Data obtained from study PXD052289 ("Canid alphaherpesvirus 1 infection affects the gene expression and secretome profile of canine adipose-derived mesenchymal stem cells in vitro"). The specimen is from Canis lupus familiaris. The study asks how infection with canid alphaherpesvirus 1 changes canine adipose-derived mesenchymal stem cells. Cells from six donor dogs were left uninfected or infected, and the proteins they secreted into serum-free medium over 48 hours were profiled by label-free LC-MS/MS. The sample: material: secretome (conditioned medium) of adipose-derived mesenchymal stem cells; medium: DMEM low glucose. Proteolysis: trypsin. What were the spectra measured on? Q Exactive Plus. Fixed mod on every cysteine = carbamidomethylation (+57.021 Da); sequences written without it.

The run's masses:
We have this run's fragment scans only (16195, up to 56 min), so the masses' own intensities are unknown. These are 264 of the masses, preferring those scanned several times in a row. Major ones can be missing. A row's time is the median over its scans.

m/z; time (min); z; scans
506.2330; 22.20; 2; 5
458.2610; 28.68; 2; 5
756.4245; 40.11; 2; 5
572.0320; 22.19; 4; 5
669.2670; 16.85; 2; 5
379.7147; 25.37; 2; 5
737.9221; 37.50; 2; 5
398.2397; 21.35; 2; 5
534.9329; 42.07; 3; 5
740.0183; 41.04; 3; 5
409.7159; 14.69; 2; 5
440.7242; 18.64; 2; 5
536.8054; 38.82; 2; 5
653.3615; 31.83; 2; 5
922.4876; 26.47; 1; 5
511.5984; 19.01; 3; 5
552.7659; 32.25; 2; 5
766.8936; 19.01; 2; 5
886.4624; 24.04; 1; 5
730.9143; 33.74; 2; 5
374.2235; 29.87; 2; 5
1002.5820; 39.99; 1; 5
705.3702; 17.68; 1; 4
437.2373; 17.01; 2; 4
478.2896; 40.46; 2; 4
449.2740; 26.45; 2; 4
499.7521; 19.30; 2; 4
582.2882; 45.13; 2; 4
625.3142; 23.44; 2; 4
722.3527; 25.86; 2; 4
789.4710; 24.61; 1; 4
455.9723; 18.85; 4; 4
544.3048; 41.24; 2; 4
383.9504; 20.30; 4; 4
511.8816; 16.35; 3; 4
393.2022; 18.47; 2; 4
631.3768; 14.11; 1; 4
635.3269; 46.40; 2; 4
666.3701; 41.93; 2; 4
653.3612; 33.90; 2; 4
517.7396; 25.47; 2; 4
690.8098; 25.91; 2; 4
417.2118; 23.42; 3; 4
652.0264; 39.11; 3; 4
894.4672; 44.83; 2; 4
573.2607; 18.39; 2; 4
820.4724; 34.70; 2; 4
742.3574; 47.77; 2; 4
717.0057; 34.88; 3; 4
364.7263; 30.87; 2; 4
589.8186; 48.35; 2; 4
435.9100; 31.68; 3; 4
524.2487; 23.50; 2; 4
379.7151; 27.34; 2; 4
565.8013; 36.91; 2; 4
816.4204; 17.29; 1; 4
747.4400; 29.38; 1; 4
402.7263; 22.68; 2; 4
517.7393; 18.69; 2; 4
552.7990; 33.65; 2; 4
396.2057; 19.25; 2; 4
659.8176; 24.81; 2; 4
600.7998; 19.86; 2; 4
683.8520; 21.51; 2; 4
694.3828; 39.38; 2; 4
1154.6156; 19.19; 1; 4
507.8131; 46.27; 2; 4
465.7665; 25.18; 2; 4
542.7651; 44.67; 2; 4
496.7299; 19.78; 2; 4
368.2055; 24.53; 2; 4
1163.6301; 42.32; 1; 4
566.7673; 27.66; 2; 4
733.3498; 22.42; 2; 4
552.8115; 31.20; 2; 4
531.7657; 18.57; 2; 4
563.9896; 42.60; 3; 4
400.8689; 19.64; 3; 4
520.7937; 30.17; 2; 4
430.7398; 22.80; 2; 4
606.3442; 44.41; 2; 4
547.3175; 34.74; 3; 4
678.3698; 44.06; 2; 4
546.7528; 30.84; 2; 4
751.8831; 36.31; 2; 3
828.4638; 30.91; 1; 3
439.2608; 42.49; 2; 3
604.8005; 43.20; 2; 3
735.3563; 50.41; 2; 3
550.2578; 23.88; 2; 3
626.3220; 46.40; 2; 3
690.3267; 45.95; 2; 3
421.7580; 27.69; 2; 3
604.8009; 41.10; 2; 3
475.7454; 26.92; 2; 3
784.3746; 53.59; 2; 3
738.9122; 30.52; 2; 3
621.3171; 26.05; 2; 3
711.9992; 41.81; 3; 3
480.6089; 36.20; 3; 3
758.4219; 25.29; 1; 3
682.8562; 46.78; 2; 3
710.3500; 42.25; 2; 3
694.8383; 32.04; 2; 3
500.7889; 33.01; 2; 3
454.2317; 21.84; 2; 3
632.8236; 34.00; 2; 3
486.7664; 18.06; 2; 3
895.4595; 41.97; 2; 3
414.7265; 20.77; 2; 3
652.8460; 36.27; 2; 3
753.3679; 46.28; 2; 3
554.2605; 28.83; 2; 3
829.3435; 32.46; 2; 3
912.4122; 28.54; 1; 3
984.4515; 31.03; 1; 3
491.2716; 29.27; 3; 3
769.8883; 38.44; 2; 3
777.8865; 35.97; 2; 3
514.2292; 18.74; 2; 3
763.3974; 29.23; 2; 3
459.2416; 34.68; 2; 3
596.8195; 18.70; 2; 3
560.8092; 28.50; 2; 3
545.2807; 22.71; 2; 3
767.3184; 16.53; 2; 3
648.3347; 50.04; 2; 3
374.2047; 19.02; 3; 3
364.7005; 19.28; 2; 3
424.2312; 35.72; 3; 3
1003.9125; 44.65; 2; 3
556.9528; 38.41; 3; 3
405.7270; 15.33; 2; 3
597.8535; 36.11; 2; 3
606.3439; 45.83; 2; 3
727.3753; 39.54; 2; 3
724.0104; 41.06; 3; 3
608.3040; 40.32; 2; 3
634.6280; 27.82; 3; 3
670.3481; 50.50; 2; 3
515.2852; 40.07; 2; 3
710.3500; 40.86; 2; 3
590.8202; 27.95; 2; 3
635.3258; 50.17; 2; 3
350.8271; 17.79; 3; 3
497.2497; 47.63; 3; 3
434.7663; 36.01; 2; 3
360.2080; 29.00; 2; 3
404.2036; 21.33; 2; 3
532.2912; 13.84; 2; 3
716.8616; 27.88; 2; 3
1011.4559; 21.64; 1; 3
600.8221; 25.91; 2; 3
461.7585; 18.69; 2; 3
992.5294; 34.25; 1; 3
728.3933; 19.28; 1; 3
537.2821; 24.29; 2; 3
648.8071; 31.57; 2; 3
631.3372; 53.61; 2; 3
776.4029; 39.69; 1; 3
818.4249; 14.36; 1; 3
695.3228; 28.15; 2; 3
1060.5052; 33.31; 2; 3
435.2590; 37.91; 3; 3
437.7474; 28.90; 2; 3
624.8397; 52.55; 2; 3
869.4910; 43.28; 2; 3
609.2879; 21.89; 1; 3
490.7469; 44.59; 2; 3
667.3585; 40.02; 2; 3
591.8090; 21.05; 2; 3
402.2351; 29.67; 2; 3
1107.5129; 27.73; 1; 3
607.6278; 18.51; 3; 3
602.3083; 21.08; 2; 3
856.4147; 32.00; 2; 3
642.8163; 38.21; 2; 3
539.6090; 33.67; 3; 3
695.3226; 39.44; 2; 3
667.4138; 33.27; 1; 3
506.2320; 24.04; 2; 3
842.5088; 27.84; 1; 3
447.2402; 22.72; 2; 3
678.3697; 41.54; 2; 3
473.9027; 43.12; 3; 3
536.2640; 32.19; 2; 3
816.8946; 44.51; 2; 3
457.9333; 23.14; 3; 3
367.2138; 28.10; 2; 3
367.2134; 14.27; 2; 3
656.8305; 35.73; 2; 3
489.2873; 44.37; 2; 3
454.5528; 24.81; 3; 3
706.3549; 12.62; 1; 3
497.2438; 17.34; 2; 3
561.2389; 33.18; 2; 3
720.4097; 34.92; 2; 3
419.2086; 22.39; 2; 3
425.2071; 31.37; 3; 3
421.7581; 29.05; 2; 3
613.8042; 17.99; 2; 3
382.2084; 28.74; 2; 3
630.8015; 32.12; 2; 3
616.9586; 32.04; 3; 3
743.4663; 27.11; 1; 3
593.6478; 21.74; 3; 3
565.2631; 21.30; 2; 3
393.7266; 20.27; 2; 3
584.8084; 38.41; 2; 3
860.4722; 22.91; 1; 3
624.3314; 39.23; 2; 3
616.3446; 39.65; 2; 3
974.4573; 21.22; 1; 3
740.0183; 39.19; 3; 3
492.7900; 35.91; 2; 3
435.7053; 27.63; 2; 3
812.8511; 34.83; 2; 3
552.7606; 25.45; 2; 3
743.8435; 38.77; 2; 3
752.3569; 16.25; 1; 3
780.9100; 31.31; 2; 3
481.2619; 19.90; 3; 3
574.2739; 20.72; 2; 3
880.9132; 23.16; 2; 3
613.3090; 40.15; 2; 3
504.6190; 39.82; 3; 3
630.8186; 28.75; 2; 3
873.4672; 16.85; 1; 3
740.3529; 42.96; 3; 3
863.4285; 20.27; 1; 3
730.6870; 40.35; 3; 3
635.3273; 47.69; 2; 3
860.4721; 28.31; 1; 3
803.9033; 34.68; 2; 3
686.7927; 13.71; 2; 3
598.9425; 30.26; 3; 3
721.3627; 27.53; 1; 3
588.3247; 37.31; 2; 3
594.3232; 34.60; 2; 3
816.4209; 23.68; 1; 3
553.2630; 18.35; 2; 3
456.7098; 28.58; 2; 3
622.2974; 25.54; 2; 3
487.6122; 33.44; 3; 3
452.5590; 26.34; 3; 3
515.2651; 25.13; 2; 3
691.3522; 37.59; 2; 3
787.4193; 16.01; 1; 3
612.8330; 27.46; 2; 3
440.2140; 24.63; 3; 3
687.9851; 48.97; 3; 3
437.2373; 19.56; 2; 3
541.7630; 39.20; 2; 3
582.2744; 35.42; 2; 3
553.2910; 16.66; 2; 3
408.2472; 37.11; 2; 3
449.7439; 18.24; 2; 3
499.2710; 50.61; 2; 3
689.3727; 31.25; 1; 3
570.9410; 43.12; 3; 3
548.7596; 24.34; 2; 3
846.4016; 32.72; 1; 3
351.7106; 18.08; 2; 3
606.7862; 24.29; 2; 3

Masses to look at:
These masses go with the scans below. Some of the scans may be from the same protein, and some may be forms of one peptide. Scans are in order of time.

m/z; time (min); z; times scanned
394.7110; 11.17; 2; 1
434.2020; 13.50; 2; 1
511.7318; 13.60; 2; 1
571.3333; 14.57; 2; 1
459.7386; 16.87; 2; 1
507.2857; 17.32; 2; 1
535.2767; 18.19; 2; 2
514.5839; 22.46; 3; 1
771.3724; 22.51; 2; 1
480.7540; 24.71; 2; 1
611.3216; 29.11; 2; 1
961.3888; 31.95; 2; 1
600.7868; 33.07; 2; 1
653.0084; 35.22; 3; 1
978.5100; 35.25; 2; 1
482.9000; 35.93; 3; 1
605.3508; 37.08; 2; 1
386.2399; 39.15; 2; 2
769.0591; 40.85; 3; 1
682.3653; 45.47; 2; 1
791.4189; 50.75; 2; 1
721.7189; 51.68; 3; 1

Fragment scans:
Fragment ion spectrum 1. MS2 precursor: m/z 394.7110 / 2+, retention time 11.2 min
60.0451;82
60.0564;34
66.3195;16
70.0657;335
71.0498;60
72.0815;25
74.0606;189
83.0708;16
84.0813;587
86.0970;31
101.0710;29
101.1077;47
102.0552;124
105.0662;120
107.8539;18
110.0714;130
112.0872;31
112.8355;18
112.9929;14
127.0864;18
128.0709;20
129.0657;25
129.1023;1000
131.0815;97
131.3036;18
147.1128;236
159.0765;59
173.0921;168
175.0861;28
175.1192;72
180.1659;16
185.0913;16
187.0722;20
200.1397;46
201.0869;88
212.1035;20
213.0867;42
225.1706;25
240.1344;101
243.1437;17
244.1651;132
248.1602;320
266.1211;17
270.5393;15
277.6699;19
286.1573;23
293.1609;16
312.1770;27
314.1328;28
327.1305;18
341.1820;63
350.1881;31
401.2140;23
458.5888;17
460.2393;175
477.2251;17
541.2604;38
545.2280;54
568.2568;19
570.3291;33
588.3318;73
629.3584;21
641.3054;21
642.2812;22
Peak labels: 147.11 y(1) | 248.16 y(2) | 460.24 y(4) | 588.33 y(5) | 201.09 b(2) | 541.26 b(5) | 129.10 y(1)-H2O | 570.33 y(5)-H2O | 286.16 y(5)-NH3^2 | 350.19 y(6)-H2O^2 | 173.09 a(2) | 314.13 int. PDT | 341.18 int. KPD | 70.07 P immonium | 74.06 T immonium | 84.08 K-NH3 immonium | 101.11 K immonium | 102.06 E immonium
Top hit: AEKPDTK - 80% or something unlisted - 20%

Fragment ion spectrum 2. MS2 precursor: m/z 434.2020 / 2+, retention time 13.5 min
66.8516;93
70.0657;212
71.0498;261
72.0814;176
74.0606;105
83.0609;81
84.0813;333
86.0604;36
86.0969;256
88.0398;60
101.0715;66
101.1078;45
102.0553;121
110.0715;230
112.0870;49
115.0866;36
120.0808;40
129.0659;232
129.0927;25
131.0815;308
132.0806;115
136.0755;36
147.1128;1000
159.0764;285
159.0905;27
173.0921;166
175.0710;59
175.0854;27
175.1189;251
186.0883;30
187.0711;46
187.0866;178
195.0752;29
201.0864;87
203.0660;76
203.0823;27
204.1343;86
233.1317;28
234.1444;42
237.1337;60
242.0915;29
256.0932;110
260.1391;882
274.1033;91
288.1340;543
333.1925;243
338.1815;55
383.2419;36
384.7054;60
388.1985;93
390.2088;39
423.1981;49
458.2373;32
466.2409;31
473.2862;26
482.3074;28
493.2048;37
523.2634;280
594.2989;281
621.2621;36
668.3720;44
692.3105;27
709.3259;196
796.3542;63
Peak labels: 175.12 y(1) | 338.18 y(2) | 466.24 y(3) | 523.26 y(4) | 594.30 y(5) | 709.33 y(6) | 796.35 y(7) | 159.08 b(2) | 274.10 b(3) | 256.09 b(3)-H2O | 131.08 a(2) | 88.04 D immonium | 101.07 Q immonium | 112.09 R-NH3 immonium | 136.08 Y immonium
Top hit: ASDAGQYR - 99%

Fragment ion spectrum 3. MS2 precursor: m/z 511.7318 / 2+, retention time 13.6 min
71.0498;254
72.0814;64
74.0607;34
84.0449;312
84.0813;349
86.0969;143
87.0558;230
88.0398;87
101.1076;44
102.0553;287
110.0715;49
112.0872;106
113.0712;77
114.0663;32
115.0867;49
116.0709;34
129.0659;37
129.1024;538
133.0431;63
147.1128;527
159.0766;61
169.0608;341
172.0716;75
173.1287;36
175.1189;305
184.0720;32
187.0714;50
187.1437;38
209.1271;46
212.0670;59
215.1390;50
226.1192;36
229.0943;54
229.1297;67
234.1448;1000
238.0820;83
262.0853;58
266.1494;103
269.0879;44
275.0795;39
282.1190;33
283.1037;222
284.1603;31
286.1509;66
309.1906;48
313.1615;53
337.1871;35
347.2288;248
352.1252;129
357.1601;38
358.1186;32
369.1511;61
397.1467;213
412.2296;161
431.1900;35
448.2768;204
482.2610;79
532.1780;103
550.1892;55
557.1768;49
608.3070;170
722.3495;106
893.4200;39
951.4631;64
Peak labels: 147.11 y(1) | 234.14 y(2) | 347.23 y(3) | 448.28 y(4) | 608.31 y(5) | 722.35 y(6) | 893.42 y(8) | 187.07 b(2) | 129.10 y(1)-H2O | 169.06 b(2)-H2O | 283.10 b(3)-H2O | 397.15 b(4)-H2O | 557.18 b(5)-H2O | 102.06 a(1) | 159.08 a(2) | 172.07 int. GN | 187.14 int. TL-CO | 215.14 int. TL | 229.09 int. NN | 262.09 int. CT | 275.08 int. NC | 74.06 T immonium | 84.04 E-H2O immonium | 84.08 K-NH3 immonium | 86.10 L/I immonium | 87.06 N immonium | 101.11 K immonium | 133.04 C(cam) immonium
Top hit: EGNNCTLSK - 99%

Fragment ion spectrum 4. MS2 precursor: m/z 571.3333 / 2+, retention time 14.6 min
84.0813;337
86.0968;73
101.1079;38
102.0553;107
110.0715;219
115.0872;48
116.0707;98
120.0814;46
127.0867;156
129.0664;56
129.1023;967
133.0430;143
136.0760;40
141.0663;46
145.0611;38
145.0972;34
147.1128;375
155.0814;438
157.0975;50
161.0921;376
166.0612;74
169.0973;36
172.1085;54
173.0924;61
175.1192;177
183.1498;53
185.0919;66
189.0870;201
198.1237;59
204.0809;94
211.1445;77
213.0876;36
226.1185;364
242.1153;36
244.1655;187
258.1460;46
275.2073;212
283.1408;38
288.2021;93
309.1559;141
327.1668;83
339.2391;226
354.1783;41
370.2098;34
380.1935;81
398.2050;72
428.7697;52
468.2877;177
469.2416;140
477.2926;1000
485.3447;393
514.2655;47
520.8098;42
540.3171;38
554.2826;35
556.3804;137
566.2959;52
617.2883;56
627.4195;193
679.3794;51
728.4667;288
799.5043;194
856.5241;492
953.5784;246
Peak labels: 147.11 y(1) | 275.21 y(2) | 485.34 y(4) | 556.38 y(5) | 627.42 y(6) | 728.47 y(7) | 799.50 y(8) | 856.52 y(9) | 428.77 y(9)^2 | 953.58 y(10) | 477.29 y(10)^2 | 520.81 y(11)^2 | 189.09 b(2) | 129.10 y(1)-H2O | 468.29 y(10)-H2O^2 | 161.09 a(2) | 258.15 a(3) | 127.09 int. PG-CO | 129.07 int. GA | 145.10 int. AT-CO | 155.08 int. PG | 157.10 int. SP-CO | 169.10 int. AP | 173.09 int. AT | 183.15 int. PI-CO | 185.09 int. SP | 211.14 int. PI | 226.12 int. PGA | 242.12 int. SPG | 327.17 int. PGAT | 339.24 int. PIK | 398.21 int. PGATA | 469.24 int. PGATAA | 84.08 K-NH3 immonium | 86.10 L/I immonium | 101.11 K immonium
Top hit: TSPGATAAPIKK - 99%

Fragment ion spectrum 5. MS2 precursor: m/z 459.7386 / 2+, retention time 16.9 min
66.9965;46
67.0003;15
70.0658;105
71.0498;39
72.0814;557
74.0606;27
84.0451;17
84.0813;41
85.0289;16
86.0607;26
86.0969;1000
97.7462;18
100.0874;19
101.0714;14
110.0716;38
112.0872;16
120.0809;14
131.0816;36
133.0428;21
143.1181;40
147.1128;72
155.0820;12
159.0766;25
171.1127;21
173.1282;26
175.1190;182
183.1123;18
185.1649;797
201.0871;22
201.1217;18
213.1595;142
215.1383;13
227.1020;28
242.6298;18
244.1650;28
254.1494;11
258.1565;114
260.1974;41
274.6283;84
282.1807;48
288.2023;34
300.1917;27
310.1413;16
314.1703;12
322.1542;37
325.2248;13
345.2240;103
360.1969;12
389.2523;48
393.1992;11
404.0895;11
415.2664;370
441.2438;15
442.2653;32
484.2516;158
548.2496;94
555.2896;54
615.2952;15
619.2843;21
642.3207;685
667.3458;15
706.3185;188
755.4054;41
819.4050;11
Peak labels: 175.12 y(1) | 322.15 y(2) | 548.25 y(4) | 274.63 y(4)^2 | 619.28 y(5) | 706.32 y(6) | 819.41 y(7) | 213.16 b(2) | 300.19 b(3) | 258.16 y(2)-CH4SO | 484.25 y(4)-CH4SO | 242.63 y(4)-CH4SO^2 | 555.29 y(5)-CH4SO | 642.32 y(6)-CH4SO | 755.41 y(7)-CH4SO | 282.18 b(3)-H2O | 185.16 a(2) | 131.08 int. SA-CO | 159.08 int. SA | 173.13 int. IS-CO | 183.11 int. IS-H2O | 201.12 int. IS | 227.10 int. PE | 70.07 P immonium | 72.08 V immonium | 84.05 E-H2O immonium | 86.10 L/I immonium | 112.09 R-NH3 immonium
Top hit: VISAPEM(ox)R - 99%

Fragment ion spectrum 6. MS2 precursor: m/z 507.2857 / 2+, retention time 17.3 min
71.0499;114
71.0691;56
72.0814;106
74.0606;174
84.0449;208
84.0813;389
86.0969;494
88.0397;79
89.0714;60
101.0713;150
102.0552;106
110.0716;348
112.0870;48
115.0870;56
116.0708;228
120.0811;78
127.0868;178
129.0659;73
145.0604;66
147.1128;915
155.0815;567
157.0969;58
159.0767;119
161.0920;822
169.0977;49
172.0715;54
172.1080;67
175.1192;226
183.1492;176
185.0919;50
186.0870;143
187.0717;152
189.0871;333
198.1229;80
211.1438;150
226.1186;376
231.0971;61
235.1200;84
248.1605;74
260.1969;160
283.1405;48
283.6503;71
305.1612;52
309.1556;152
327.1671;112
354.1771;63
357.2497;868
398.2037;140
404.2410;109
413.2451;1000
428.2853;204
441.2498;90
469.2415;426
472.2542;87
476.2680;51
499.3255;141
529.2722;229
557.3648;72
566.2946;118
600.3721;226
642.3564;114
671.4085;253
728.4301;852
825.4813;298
Relative to scan 4, the neutral mass is about 128.10 Da lighter. Recurring here: that scan's b(2) and y(1). Shifted by that mass: scan 4's y(4) to 357.25 (y(3) here), y(5) to 428.29 (y(4) here), y(6) to 499.33 (y(5) here), y(7) to 600.37 (y(6) here), y(8) to 671.41 (y(7) here).
Peak labels: 147.11 y(1) | 260.20 y(2) | 357.25 y(3) | 428.29 y(4) | 499.33 y(5) | 600.37 y(6) | 671.41 y(7) | 728.43 y(8) | 825.48 y(9) | 413.25 y(9)^2 | 189.09 b(2) | 404.24 y(9)-H2O^2 | 74.06 a(1) | 161.09 a(2) | 101.07 int. GA-CO | 127.09 int. PG-CO | 129.07 int. GA | 155.08 int. PG | 157.10 int. SP-CO | 169.10 int. AP | 183.15 int. PI-CO | 185.09 int. SP | 211.14 int. PI | 226.12 int. PGA | 327.17 int. PGAT | 398.20 int. PGATA | 469.24 int. PGATAA | 84.08 K-NH3 immonium | 86.10 L/I immonium
Top hit: TSPGATAAPIK - 99%

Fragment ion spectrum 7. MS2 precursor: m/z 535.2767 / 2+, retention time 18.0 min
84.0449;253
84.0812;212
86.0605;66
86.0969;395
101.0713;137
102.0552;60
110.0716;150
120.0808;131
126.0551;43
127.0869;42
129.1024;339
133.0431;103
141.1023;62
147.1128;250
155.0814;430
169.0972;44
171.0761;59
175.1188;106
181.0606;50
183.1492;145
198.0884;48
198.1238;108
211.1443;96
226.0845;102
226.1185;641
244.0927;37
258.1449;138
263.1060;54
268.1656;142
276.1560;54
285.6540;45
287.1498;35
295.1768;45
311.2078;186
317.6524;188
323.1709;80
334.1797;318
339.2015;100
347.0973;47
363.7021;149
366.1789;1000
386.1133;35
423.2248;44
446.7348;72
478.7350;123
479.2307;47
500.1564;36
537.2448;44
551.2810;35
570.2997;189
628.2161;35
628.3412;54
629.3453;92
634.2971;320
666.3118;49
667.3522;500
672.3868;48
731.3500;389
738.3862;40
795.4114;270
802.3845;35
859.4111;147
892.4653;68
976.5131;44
Peak labels: 175.12 y(1) | 537.24 y(5) | 634.30 y(6) | 317.65 y(6)^2 | 731.35 y(7) | 366.18 y(7)^2 | 802.38 y(8) | 859.41 y(9) | 478.74 y(10)^2 | 211.14 b(2) | 268.17 b(3) | 339.20 b(4) | 570.30 y(6)-CH4SO | 285.65 y(6)-CH4SO^2 | 667.35 y(7)-CH4SO | 334.18 y(7)-CH4SO^2 | 738.39 y(8)-CH4SO | 795.41 y(9)-CH4SO | 892.47 y(10)-CH4SO | 446.73 y(10)-CH4SO^2 | 183.15 a(2) | 311.21 a(4) | 226.12 int. PGA | 323.17 int. PGAP | 86.10 L/I immonium
Top hit: IPGAPPASM(ox)GR - 99%

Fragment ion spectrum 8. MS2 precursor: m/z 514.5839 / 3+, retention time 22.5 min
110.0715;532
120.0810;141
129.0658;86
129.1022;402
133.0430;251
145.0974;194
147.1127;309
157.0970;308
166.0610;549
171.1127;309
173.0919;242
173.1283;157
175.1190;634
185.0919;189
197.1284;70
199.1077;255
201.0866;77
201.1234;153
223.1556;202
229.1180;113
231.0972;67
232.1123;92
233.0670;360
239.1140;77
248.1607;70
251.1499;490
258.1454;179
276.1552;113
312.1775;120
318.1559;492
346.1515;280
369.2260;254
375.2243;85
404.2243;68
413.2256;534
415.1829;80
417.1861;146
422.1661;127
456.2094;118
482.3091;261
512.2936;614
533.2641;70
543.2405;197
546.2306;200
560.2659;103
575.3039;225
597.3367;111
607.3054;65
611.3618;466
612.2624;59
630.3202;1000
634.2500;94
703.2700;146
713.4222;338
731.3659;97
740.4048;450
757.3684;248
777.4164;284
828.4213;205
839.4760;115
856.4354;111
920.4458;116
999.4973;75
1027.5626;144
Peak labels: 175.12 y(1) | 312.18 y(2) | 413.23 y(3) | 512.29 y(4) | 611.36 y(5) | 740.40 y(6) | 839.48 y(7) | 999.50 y(8) | 185.09 b(2) | 415.18 b(4) | 543.24 b(5) | 703.27 b(6) | 157.10 a(2) | 258.15 a(3) | 456.21 int. PTEQ | 110.07 H immonium | 133.04 C(cam) immonium
Top hit: SPTEQCVEVVTHR - 99%

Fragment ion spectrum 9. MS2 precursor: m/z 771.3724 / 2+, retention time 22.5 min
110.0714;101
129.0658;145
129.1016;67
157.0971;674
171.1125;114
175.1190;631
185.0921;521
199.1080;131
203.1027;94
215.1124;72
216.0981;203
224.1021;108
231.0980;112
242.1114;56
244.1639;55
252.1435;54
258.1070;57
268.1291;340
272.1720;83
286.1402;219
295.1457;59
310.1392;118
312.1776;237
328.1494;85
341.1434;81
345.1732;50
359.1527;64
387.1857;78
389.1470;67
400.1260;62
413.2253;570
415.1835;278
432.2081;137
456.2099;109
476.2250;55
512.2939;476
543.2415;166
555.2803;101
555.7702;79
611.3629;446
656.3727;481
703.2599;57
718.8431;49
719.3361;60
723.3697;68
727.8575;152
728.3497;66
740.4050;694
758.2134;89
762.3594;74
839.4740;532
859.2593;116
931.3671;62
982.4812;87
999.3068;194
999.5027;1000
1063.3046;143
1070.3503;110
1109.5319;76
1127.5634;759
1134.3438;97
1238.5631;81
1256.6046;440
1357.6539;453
The same neutral mass as scan 8, in a different charge state and at about the same time. Shared peaks include scan 8's y(1), y(2), y(3), y(4), y(5), y(6), y(7) and y(8).
Peak labels: 175.12 y(1) | 312.18 y(2) | 413.23 y(3) | 512.29 y(4) | 611.36 y(5) | 740.41 y(6) | 839.47 y(7) | 999.50 y(8) | 1127.56 y(9) | 1256.60 y(10) | 1357.65 y(11) | 727.86 y(12)^2 | 185.09 b(2) | 286.14 b(3) | 415.18 b(4) | 543.24 b(5) | 982.48 y(8)-NH3 | 555.28 y(9)-H2O^2 | 555.77 y(9)-NH3^2 | 719.34 y(12)-NH3^2 | 268.13 b(3)-H2O | 157.10 a(2) | 387.19 a(4) | 171.11 int. PT-CO | 199.11 int. PT | 203.10 int. TE-CO | 231.10 int. TE | 258.11 int. EQ | 310.14 int. PTE-H2O | 328.15 int. PTE | 389.15 int. CVE | 456.21 int. PTEQ | 110.07 H immonium
Top hit: SPTEQCVEVVTHR - 99%

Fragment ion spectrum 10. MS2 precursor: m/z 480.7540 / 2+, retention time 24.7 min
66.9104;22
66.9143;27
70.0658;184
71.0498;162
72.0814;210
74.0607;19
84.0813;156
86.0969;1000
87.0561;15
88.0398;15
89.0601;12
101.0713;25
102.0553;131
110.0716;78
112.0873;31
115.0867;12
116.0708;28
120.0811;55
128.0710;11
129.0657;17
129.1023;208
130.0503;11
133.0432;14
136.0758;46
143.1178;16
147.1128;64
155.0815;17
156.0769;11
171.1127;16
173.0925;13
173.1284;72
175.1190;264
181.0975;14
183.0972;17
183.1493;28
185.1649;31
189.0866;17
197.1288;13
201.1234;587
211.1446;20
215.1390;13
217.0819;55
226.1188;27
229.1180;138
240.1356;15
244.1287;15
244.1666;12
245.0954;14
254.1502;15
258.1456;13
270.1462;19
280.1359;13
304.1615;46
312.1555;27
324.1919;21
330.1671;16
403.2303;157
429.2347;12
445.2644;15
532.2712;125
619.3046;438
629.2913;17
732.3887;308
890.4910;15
Peak labels: 175.12 y(1) | 304.16 y(2) | 403.23 y(3) | 532.27 y(4) | 619.30 y(5) | 732.39 y(6) | 229.12 b(2) | 429.23 b(4) | 324.19 b(3)-H2O | 102.06 a(1) | 201.12 a(2) | 189.09 int. SE-CO | 217.08 int. SE | 312.16 int. LSE-H2O | 330.17 int. LSE | 72.08 V immonium | 86.10 L/I immonium | 112.09 R-NH3 immonium
Top hit: EVLSEVER - 99%

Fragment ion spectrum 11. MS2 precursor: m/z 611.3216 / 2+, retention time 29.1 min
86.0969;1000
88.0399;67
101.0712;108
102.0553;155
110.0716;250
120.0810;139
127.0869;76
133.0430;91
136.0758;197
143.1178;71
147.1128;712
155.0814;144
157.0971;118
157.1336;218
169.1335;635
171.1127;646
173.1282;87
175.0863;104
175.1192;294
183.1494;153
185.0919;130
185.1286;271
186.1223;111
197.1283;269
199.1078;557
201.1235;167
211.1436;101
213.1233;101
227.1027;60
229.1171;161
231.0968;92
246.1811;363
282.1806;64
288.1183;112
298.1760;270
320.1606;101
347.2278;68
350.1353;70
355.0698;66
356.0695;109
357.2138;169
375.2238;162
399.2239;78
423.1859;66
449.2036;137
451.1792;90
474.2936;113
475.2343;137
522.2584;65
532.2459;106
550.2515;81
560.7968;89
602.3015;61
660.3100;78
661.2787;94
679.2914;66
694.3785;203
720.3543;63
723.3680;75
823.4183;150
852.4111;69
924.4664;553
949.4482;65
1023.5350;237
Peak labels: 147.11 y(1) | 246.18 y(2) | 375.22 y(3) | 474.29 y(4) | 694.38 y(6) | 823.42 y(7) | 924.47 y(8) | 1023.54 y(9) | 560.80 y(10)^2 | 199.11 b(2) | 298.18 b(3) | 399.22 b(4) | 357.21 y(3)-H2O | 171.11 a(2) | 288.12 int. TEG | 320.16 int. GYV | 350.14 int. EGY | 449.20 int. EGYV | 451.18 int. TEGY | 102.06 E immonium | 136.08 Y immonium
Top hit: TPVTEGYVEVK - 99%

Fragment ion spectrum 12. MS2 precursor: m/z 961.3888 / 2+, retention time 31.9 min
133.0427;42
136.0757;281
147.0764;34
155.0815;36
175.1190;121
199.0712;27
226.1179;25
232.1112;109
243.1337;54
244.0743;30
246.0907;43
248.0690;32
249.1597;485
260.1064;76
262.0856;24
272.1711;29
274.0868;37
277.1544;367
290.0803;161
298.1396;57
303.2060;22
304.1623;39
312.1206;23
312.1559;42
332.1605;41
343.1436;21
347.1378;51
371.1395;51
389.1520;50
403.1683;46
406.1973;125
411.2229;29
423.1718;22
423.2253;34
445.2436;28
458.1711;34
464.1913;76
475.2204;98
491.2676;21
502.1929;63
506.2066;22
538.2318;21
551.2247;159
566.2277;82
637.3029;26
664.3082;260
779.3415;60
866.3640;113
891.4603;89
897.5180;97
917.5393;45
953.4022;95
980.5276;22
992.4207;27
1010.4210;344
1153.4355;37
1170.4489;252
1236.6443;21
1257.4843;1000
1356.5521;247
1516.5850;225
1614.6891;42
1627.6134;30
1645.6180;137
Peak labels: 175.12 y(1) | 304.16 y(2) | 464.19 y(3) | 551.22 y(4) | 664.31 y(5) | 779.34 y(6) | 866.36 y(7) | 953.40 y(8) | 1010.42 y(9) | 1170.45 y(10) | 1257.48 y(11) | 1356.55 y(12) | 1516.59 y(13) | 1645.62 y(14) | 277.15 b(2) | 406.20 b(3) | 566.23 b(4) | 1153.44 y(10)-NH3 | 1627.61 y(14)-H2O | 249.16 a(2) | 538.23 a(4) | 232.11 int. CV-CO | 243.13 int. LE | 248.07 int. SC | 260.11 int. CV | 262.09 int. EC-CO | 290.08 int. EC | 347.14 int. CVS | 371.14 int. ECV-H2O | 389.15 int. ECV | 133.04 C(cam) immonium | 136.08 Y immonium
Top hit: YLECVSCGSSDLSCER - 99%

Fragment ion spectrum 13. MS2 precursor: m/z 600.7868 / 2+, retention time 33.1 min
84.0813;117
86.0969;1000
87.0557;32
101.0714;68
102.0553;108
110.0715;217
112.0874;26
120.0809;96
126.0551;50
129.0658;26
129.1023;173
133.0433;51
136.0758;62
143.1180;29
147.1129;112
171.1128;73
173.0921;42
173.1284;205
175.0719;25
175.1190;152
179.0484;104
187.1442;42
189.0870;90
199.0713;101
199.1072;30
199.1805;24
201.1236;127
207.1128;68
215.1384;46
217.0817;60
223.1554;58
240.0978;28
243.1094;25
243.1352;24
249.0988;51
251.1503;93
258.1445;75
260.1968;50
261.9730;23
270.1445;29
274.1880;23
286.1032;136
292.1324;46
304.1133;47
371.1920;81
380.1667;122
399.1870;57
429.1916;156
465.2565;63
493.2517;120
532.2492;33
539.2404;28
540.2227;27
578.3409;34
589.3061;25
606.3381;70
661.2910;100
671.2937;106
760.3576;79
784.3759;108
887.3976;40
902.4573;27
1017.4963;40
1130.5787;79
Peak labels: 179.05 y(1) | 292.13 y(2) | 429.19 y(3) | 671.29 y(5) | 784.38 y(6) | 217.08 b(2) | 304.11 b(3) | 539.24 y(4)-H2O | 540.22 y(4)-NH3 | 199.07 b(2)-H2O | 286.10 b(3)-H2O | 399.19 b(4)-H2O | 102.06 a(1) | 189.09 a(2) | 173.13 int. SL-CO | 175.07 int. SS | 201.12 int. SL | 223.16 int. HI-CO | 243.11 int. NQ | 251.15 int. HI | 380.17 int. NQH | 493.25 int. LNQH | 86.10 L/I immonium | 87.06 N immonium | 101.07 Q immonium | 110.07 H immonium | 133.04 C(cam) immonium
Top hit: ESSLLNQHIC - 99%

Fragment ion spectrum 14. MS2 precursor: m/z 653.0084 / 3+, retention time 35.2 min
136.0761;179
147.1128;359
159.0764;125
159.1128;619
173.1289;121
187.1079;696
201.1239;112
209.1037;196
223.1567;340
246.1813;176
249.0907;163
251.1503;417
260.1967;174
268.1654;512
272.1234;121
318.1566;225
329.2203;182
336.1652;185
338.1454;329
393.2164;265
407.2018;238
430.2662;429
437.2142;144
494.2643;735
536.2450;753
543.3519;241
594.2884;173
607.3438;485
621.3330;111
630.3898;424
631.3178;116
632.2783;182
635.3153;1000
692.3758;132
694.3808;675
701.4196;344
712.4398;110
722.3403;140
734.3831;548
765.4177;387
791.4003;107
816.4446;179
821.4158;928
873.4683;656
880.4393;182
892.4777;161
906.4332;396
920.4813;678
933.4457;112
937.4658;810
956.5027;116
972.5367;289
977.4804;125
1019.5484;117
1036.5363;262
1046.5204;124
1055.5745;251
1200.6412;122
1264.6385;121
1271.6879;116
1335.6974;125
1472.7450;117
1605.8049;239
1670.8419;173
Peak labels: 147.11 y(1) | 246.18 y(2) | 393.22 y(3) | 494.26 y(4) | 607.34 y(5) | 694.38 y(6) | 765.42 y(7) | 880.44 y(8) | 937.47 y(9) | 1036.54 y(10) | 1264.64 y(12) | 1472.75 y(14) | 1670.84 y(16) | 187.11 b(2) | 621.33 b(6) | 692.38 b(7) | 821.42 b(8) | 920.48 b(9) | 1019.55 b(10) | 329.22 y(3)-CH4SO | 430.27 y(4)-CH4SO | 543.35 y(5)-CH4SO | 701.42 y(7)-CH4SO | 816.44 y(8)-CH4SO | 873.47 y(9)-CH4SO | 972.54 y(10)-CH4SO | 1200.64 y(12)-CH4SO | 1271.69 y(13)-CH4SO | 268.17 b(3)-H2O | 159.11 a(2) | 159.08 int. AS | 173.13 int. SL-CO | 201.12 int. SL | 209.10 int. HA | 249.09 int. TM(ox) | 272.12 int. VGD | 318.16 int. PTH-H2O | 336.17 int. PTH | 338.15 int. HAE | 407.20 int. PTHA | 437.21 int. HAEV | 536.25 int. PTHAE | 635.32 int. PTHAEV
Top hit: VSVPTHAEVVGDASLTM(ox)VK isolated at M+1 - 99%

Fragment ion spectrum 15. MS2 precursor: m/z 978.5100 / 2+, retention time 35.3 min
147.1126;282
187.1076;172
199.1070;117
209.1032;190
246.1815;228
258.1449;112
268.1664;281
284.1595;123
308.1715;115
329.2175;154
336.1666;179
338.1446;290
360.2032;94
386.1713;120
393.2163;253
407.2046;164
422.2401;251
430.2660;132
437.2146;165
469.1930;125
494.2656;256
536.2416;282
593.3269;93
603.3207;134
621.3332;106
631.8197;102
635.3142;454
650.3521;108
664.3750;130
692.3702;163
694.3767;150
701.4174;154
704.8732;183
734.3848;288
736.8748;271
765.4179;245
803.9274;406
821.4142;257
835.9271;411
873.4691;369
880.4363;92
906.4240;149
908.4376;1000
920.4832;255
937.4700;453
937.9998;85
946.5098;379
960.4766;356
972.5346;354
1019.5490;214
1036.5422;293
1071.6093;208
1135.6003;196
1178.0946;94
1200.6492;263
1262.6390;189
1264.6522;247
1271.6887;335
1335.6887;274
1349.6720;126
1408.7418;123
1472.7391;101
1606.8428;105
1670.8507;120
Peak labels: 147.11 y(1) | 246.18 y(2) | 393.22 y(3) | 494.27 y(4) | 694.38 y(6) | 765.42 y(7) | 880.44 y(8) | 937.47 y(9) | 1036.54 y(10) | 1135.60 y(11) | 1264.65 y(12) | 1335.69 y(13) | 1472.74 y(14) | 736.87 y(14)^2 | 1670.85 y(16) | 835.93 y(16)^2 | 187.11 b(2) | 621.33 b(6) | 692.37 b(7) | 821.41 b(8) | 920.48 b(9) | 1019.55 b(10) | 1262.64 b(13) | 631.82 b(13)^2 | 1349.67 b(14) | 329.22 y(3)-CH4SO | 430.27 y(4)-CH4SO | 701.42 y(7)-CH4SO | 873.47 y(9)-CH4SO | 972.53 y(10)-CH4SO | 1071.61 y(11)-CH4SO | 1200.65 y(12)-CH4SO | 1271.69 y(13)-CH4SO | 1408.74 y(14)-CH4SO | 704.87 y(14)-CH4SO^2 | 1606.84 y(16)-CH4SO | 803.93 y(16)-CH4SO^2 | 268.17 b(3)-H2O | 603.32 b(6)-H2O | 664.38 a(7) | 946.51 p-CH4SO^2 | 199.11 int. PT | 209.10 int. HA | 284.16 int. SVP | 336.17 int. PTH | 338.14 int. HAE | 407.20 int. PTHA | 437.21 int. HAEV | 635.31 int. PTHAEV
Top hit: VSVPTHAEVVGDASLTM(ox)VK - 99%

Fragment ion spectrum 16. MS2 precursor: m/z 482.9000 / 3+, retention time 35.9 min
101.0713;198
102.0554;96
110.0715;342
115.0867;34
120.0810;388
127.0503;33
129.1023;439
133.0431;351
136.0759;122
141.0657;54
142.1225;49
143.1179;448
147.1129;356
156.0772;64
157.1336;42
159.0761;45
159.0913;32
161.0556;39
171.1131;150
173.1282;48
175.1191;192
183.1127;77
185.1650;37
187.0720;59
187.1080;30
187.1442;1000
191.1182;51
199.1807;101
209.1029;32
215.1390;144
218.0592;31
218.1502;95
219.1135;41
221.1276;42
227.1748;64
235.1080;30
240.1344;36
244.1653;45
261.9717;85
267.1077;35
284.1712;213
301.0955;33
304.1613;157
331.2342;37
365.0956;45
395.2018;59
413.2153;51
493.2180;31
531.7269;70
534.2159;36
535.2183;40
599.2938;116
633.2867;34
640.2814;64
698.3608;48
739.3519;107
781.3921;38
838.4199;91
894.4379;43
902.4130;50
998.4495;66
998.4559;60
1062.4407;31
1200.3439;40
Peak labels: 147.11 y(1) | 284.17 y(2) | 413.22 y(3) | 599.29 y(4) | 698.36 y(5) | 902.41 y(7) | 1062.44 y(8) | 531.73 y(8)^2 | 215.14 b(2) | 129.10 y(1)-H2O | 395.20 y(3)-H2O | 838.42 y(7)-CH4SO | 998.45 y(8)-CH4SO | 187.14 a(2) | 244.17 a(3) | 365.10 int. CGM(ox) | 102.06 E immonium | 110.07 H immonium | 133.04 C(cam) immonium | 159.09 W immonium
Top hit: TLGLCGM(ox)VWEHK - 99%

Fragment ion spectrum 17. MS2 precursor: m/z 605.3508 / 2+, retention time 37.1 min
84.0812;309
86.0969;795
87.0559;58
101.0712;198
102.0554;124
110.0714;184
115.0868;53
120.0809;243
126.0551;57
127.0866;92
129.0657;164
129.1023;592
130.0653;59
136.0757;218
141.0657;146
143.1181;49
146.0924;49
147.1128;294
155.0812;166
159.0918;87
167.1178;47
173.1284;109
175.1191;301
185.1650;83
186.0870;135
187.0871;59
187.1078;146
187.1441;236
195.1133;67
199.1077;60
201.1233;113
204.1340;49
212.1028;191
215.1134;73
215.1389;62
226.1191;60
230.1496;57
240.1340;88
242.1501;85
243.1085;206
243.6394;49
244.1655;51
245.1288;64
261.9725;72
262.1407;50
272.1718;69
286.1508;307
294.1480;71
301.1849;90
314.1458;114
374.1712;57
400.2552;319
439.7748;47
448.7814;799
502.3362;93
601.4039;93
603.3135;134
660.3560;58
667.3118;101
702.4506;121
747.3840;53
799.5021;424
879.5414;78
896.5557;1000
Peak labels: 175.12 y(1) | 502.34 y(4) | 601.40 y(5) | 702.45 y(6) | 799.50 y(7) | 400.26 y(7)^2 | 896.56 y(8) | 448.78 y(8)^2 | 129.07 b(2) | 186.09 b(3) | 243.11 b(4) | 314.15 b(5) | 439.77 y(8)-H2O^2 | 101.07 a(2) | 215.11 a(4) | 286.15 a(5) | 167.12 int. PP-CO | 173.13 int. TV-CO | 187.14 int. TL-CO | 195.11 int. PP | 199.11 int. PT | 201.12 int. TV | 215.14 int. TL | 226.12 int. GAP | 86.10 L/I immonium
Top hit: GAGGAPPTVTLLR - 99%

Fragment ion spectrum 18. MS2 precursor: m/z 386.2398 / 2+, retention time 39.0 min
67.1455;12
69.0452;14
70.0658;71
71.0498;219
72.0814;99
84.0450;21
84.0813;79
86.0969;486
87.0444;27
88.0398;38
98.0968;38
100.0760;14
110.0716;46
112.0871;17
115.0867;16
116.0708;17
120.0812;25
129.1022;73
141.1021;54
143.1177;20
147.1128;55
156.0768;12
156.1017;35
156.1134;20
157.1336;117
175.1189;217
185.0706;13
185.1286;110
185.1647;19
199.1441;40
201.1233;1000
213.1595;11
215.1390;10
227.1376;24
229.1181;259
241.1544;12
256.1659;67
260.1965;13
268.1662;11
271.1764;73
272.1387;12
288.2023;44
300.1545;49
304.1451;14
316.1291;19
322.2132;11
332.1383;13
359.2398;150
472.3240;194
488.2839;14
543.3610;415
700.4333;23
Peak labels: 175.12 y(1) | 288.20 y(2) | 359.24 y(3) | 472.32 y(4) | 543.36 y(5) | 229.12 b(2) | 300.15 b(3) | 271.18 y(2)-NH3 | 88.04 a(1) | 201.12 a(2) | 157.13 int. LA-CO | 185.13 int. LA | 256.17 int. ALA | 86.10 L/I immonium | 112.09 R-NH3 immonium
Top hit: DLALAIR - 70% or something unlisted - 30%

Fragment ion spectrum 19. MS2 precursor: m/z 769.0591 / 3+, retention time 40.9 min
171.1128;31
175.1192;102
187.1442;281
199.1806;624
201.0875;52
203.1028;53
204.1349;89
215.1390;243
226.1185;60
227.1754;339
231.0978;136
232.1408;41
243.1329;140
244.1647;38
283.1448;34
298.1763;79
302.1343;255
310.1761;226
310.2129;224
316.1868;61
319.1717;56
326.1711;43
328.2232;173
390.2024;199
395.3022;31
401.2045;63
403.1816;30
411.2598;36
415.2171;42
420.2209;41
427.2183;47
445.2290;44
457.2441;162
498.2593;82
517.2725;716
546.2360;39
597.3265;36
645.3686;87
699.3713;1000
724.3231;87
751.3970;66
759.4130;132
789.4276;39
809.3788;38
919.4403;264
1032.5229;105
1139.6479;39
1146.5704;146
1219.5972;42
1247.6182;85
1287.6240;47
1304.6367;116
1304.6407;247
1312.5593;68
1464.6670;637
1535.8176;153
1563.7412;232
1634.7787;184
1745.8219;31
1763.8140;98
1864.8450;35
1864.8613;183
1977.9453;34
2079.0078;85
Peak labels: 175.12 y(1) | 232.14 y(2) | 319.17 y(3) | 420.22 y(4) | 517.27 y(5) | 645.37 y(6) | 759.41 y(7) | 919.44 y(8) | 1032.52 y(9) | 1146.57 y(10) | 1247.62 y(11) | 1304.64 y(12) | 1464.67 y(13) | 1563.74 y(14) | 1634.78 y(15) | 1763.81 y(16) | 1864.86 y(17) | 1977.95 y(18) | 2079.01 y(19) | 227.18 b(2) | 328.22 b(3) | 1287.62 y(12)-NH3 | 724.32 y(13)-NH3^2 | 809.38 y(15)-NH3^2 | 1745.82 y(16)-H2O | 310.21 b(3)-H2O | 199.18 a(2) | 171.11 int. AV | 187.14 int. IT-CO | 201.09 int. EA | 203.10 int. TE-CO | 215.14 int. IT | 231.10 int. TE | 298.18 int. TLT-H2O | 302.13 int. TEA | 316.19 int. TLT | 401.20 int. TEAV | 415.22 int. LTEA | 445.23 int. TLTE
Top hit: IITLTEAVCGTNLCNKPTSGR - 99%

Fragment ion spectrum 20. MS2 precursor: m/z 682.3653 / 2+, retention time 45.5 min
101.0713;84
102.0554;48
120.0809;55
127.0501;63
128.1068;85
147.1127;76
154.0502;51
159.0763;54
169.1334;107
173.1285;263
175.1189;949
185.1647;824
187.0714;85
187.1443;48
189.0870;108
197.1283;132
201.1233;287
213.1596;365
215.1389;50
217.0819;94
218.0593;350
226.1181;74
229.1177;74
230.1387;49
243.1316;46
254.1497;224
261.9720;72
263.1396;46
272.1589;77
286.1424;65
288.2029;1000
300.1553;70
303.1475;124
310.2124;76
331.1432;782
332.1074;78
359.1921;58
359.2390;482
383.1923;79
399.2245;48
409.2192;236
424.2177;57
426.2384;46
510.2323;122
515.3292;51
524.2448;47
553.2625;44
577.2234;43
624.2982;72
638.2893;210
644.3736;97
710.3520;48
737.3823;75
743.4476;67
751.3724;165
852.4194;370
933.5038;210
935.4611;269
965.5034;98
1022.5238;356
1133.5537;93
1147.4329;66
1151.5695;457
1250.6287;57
Peak labels: 175.12 y(1) | 409.22 y(3) | 524.24 y(4) | 638.29 y(5) | 751.37 y(6) | 852.42 y(7) | 965.50 y(8) | 1022.52 y(9) | 1151.57 y(10) | 1250.63 y(11) | 213.16 b(2) | 399.22 b(4) | 1133.55 y(10)-H2O | 185.16 a(2) | 254.15 int. GLT-H2O | 272.16 int. GLT | 300.16 int. EGL | 102.06 E immonium | 120.08 F immonium
Top hit: IVEGLTINDFSR - 99%

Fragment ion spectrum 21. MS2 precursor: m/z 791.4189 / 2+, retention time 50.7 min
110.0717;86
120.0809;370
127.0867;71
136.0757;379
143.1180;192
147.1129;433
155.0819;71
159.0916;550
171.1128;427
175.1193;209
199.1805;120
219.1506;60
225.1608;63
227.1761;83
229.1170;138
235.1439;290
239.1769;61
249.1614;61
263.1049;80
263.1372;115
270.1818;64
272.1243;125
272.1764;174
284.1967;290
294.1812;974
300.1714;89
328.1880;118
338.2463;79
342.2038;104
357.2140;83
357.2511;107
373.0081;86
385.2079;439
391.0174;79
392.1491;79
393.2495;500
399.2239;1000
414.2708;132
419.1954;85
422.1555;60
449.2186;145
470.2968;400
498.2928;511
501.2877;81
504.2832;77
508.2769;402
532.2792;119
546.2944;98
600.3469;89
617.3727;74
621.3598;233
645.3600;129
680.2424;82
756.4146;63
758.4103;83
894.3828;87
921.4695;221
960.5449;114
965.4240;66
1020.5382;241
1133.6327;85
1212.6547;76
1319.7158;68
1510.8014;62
Peak labels: 147.11 y(1) | 357.25 y(3) | 414.27 y(4) | 758.41 y(7) | 921.47 y(8) | 1020.54 y(9) | 1133.63 y(10) | 1319.72 y(11) | 263.14 b(2) | 449.22 b(3) | 235.14 a(2) | 136.08 Y immonium | 159.09 W immonium
Top hit: YVWLVYEQSGPLK - 99%

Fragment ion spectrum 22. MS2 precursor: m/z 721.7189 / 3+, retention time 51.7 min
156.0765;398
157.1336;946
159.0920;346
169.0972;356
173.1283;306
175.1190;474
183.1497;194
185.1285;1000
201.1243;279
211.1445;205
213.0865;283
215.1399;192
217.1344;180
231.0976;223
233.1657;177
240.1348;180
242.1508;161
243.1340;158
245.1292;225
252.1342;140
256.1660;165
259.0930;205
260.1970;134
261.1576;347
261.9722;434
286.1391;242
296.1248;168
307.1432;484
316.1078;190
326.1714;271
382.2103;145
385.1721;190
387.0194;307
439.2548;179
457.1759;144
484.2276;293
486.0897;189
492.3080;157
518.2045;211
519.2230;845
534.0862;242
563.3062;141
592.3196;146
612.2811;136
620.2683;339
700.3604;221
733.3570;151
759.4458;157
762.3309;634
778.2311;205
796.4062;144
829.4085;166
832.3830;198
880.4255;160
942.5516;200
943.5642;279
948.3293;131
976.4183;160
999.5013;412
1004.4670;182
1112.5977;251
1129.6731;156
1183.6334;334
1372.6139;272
Peak labels: 563.31 y(5) | 700.36 y(6) | 829.41 y(7) | 1112.60 y(10) | 1183.63 y(11) | 592.32 y(11)^2 | 185.13 b(2) | 256.17 b(3) | 157.13 a(2) | 240.13 int. APA | 242.15 int. ALG | 612.28 int. PAWEQ | 159.09 W immonium
Top hit: ALAPAWEQLALGLEHSETVK - 90%

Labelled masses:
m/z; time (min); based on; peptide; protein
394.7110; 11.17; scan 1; AEKPDTK (uncertain); 60S ribosomal protein L6 (A0A8C0PVB3), if the peptide is right
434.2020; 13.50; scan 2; ASDAGQYR; VCAN
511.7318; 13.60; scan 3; EGNNCTLSK; Protein S100-A11 (A0A8C0MW56)
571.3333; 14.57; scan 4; TSPGATAAPIKK; CAPG
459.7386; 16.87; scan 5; VISAPEM(ox)R; IGFBP5
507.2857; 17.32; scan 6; TSPGATAAPIK; CAPG
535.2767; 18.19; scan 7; IPGAPPASM(ox)GR; GDI2
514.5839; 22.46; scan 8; SPTEQCVEVVTHR; Urokinase plasminogen activator surface receptor (A0A8P0SAA6)
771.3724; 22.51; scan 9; SPTEQCVEVVTHR; Urokinase plasminogen activator surface receptor (A0A8P0SAA6)
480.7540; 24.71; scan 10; EVLSEVER; CCT3
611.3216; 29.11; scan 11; TPVTEGYVEVK; Lysyl oxidase homolog (A0A8C0TG60)
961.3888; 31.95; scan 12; YLECVSCGSSDLSCER; Urokinase plasminogen activator surface receptor (A0A8P0SAA6)
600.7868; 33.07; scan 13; ESSLLNQHIC; AFP
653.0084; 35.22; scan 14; VSVPTHAEVVGDASLTM(ox)VK isolated at M+1; VCAN
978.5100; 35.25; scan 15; VSVPTHAEVVGDASLTM(ox)VK; VCAN
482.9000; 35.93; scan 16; TLGLCGM(ox)VWEHK; CFB
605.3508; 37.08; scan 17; GAGGAPPTVTLLR; LRP1
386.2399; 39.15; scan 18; DLALAIR (uncertain); CAPG, if the peptide is right
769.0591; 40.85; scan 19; IITLTEAVCGTNLCNKPTSGR; Urokinase plasminogen activator surface receptor (A0A8P0SAA6)
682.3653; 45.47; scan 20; IVEGLTINDFSR; MDH1
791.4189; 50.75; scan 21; YVWLVYEQSGPLK; PEBP1
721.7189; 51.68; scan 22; ALAPAWEQLALGLEHSETVK; Thioredoxin domain-containing protein 5 (A0A8C0RIU1)

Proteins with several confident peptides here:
- Scans 2, 14 and 15: 2 peptides of Versican core protein (VCAN, A0A8P0NAS1). These scans cover residues 102-120 and 123-130 of its 3401 residues.
- Scans 4 and 6: 2 peptides of Macrophage-capping protein (CAPG, A0A8P0TSP9). These scans cover residues 211-222 of its 484 residues. Scan 18 may belong here too.
- Scans 8, 9, 12 and 19: 3 peptides of Urokinase plasminogen activator surface receptor (LOC119876004, A0A8P0SAA6). These scans cover residues 125-145, 156-171 and 181-193 of its 374 residues.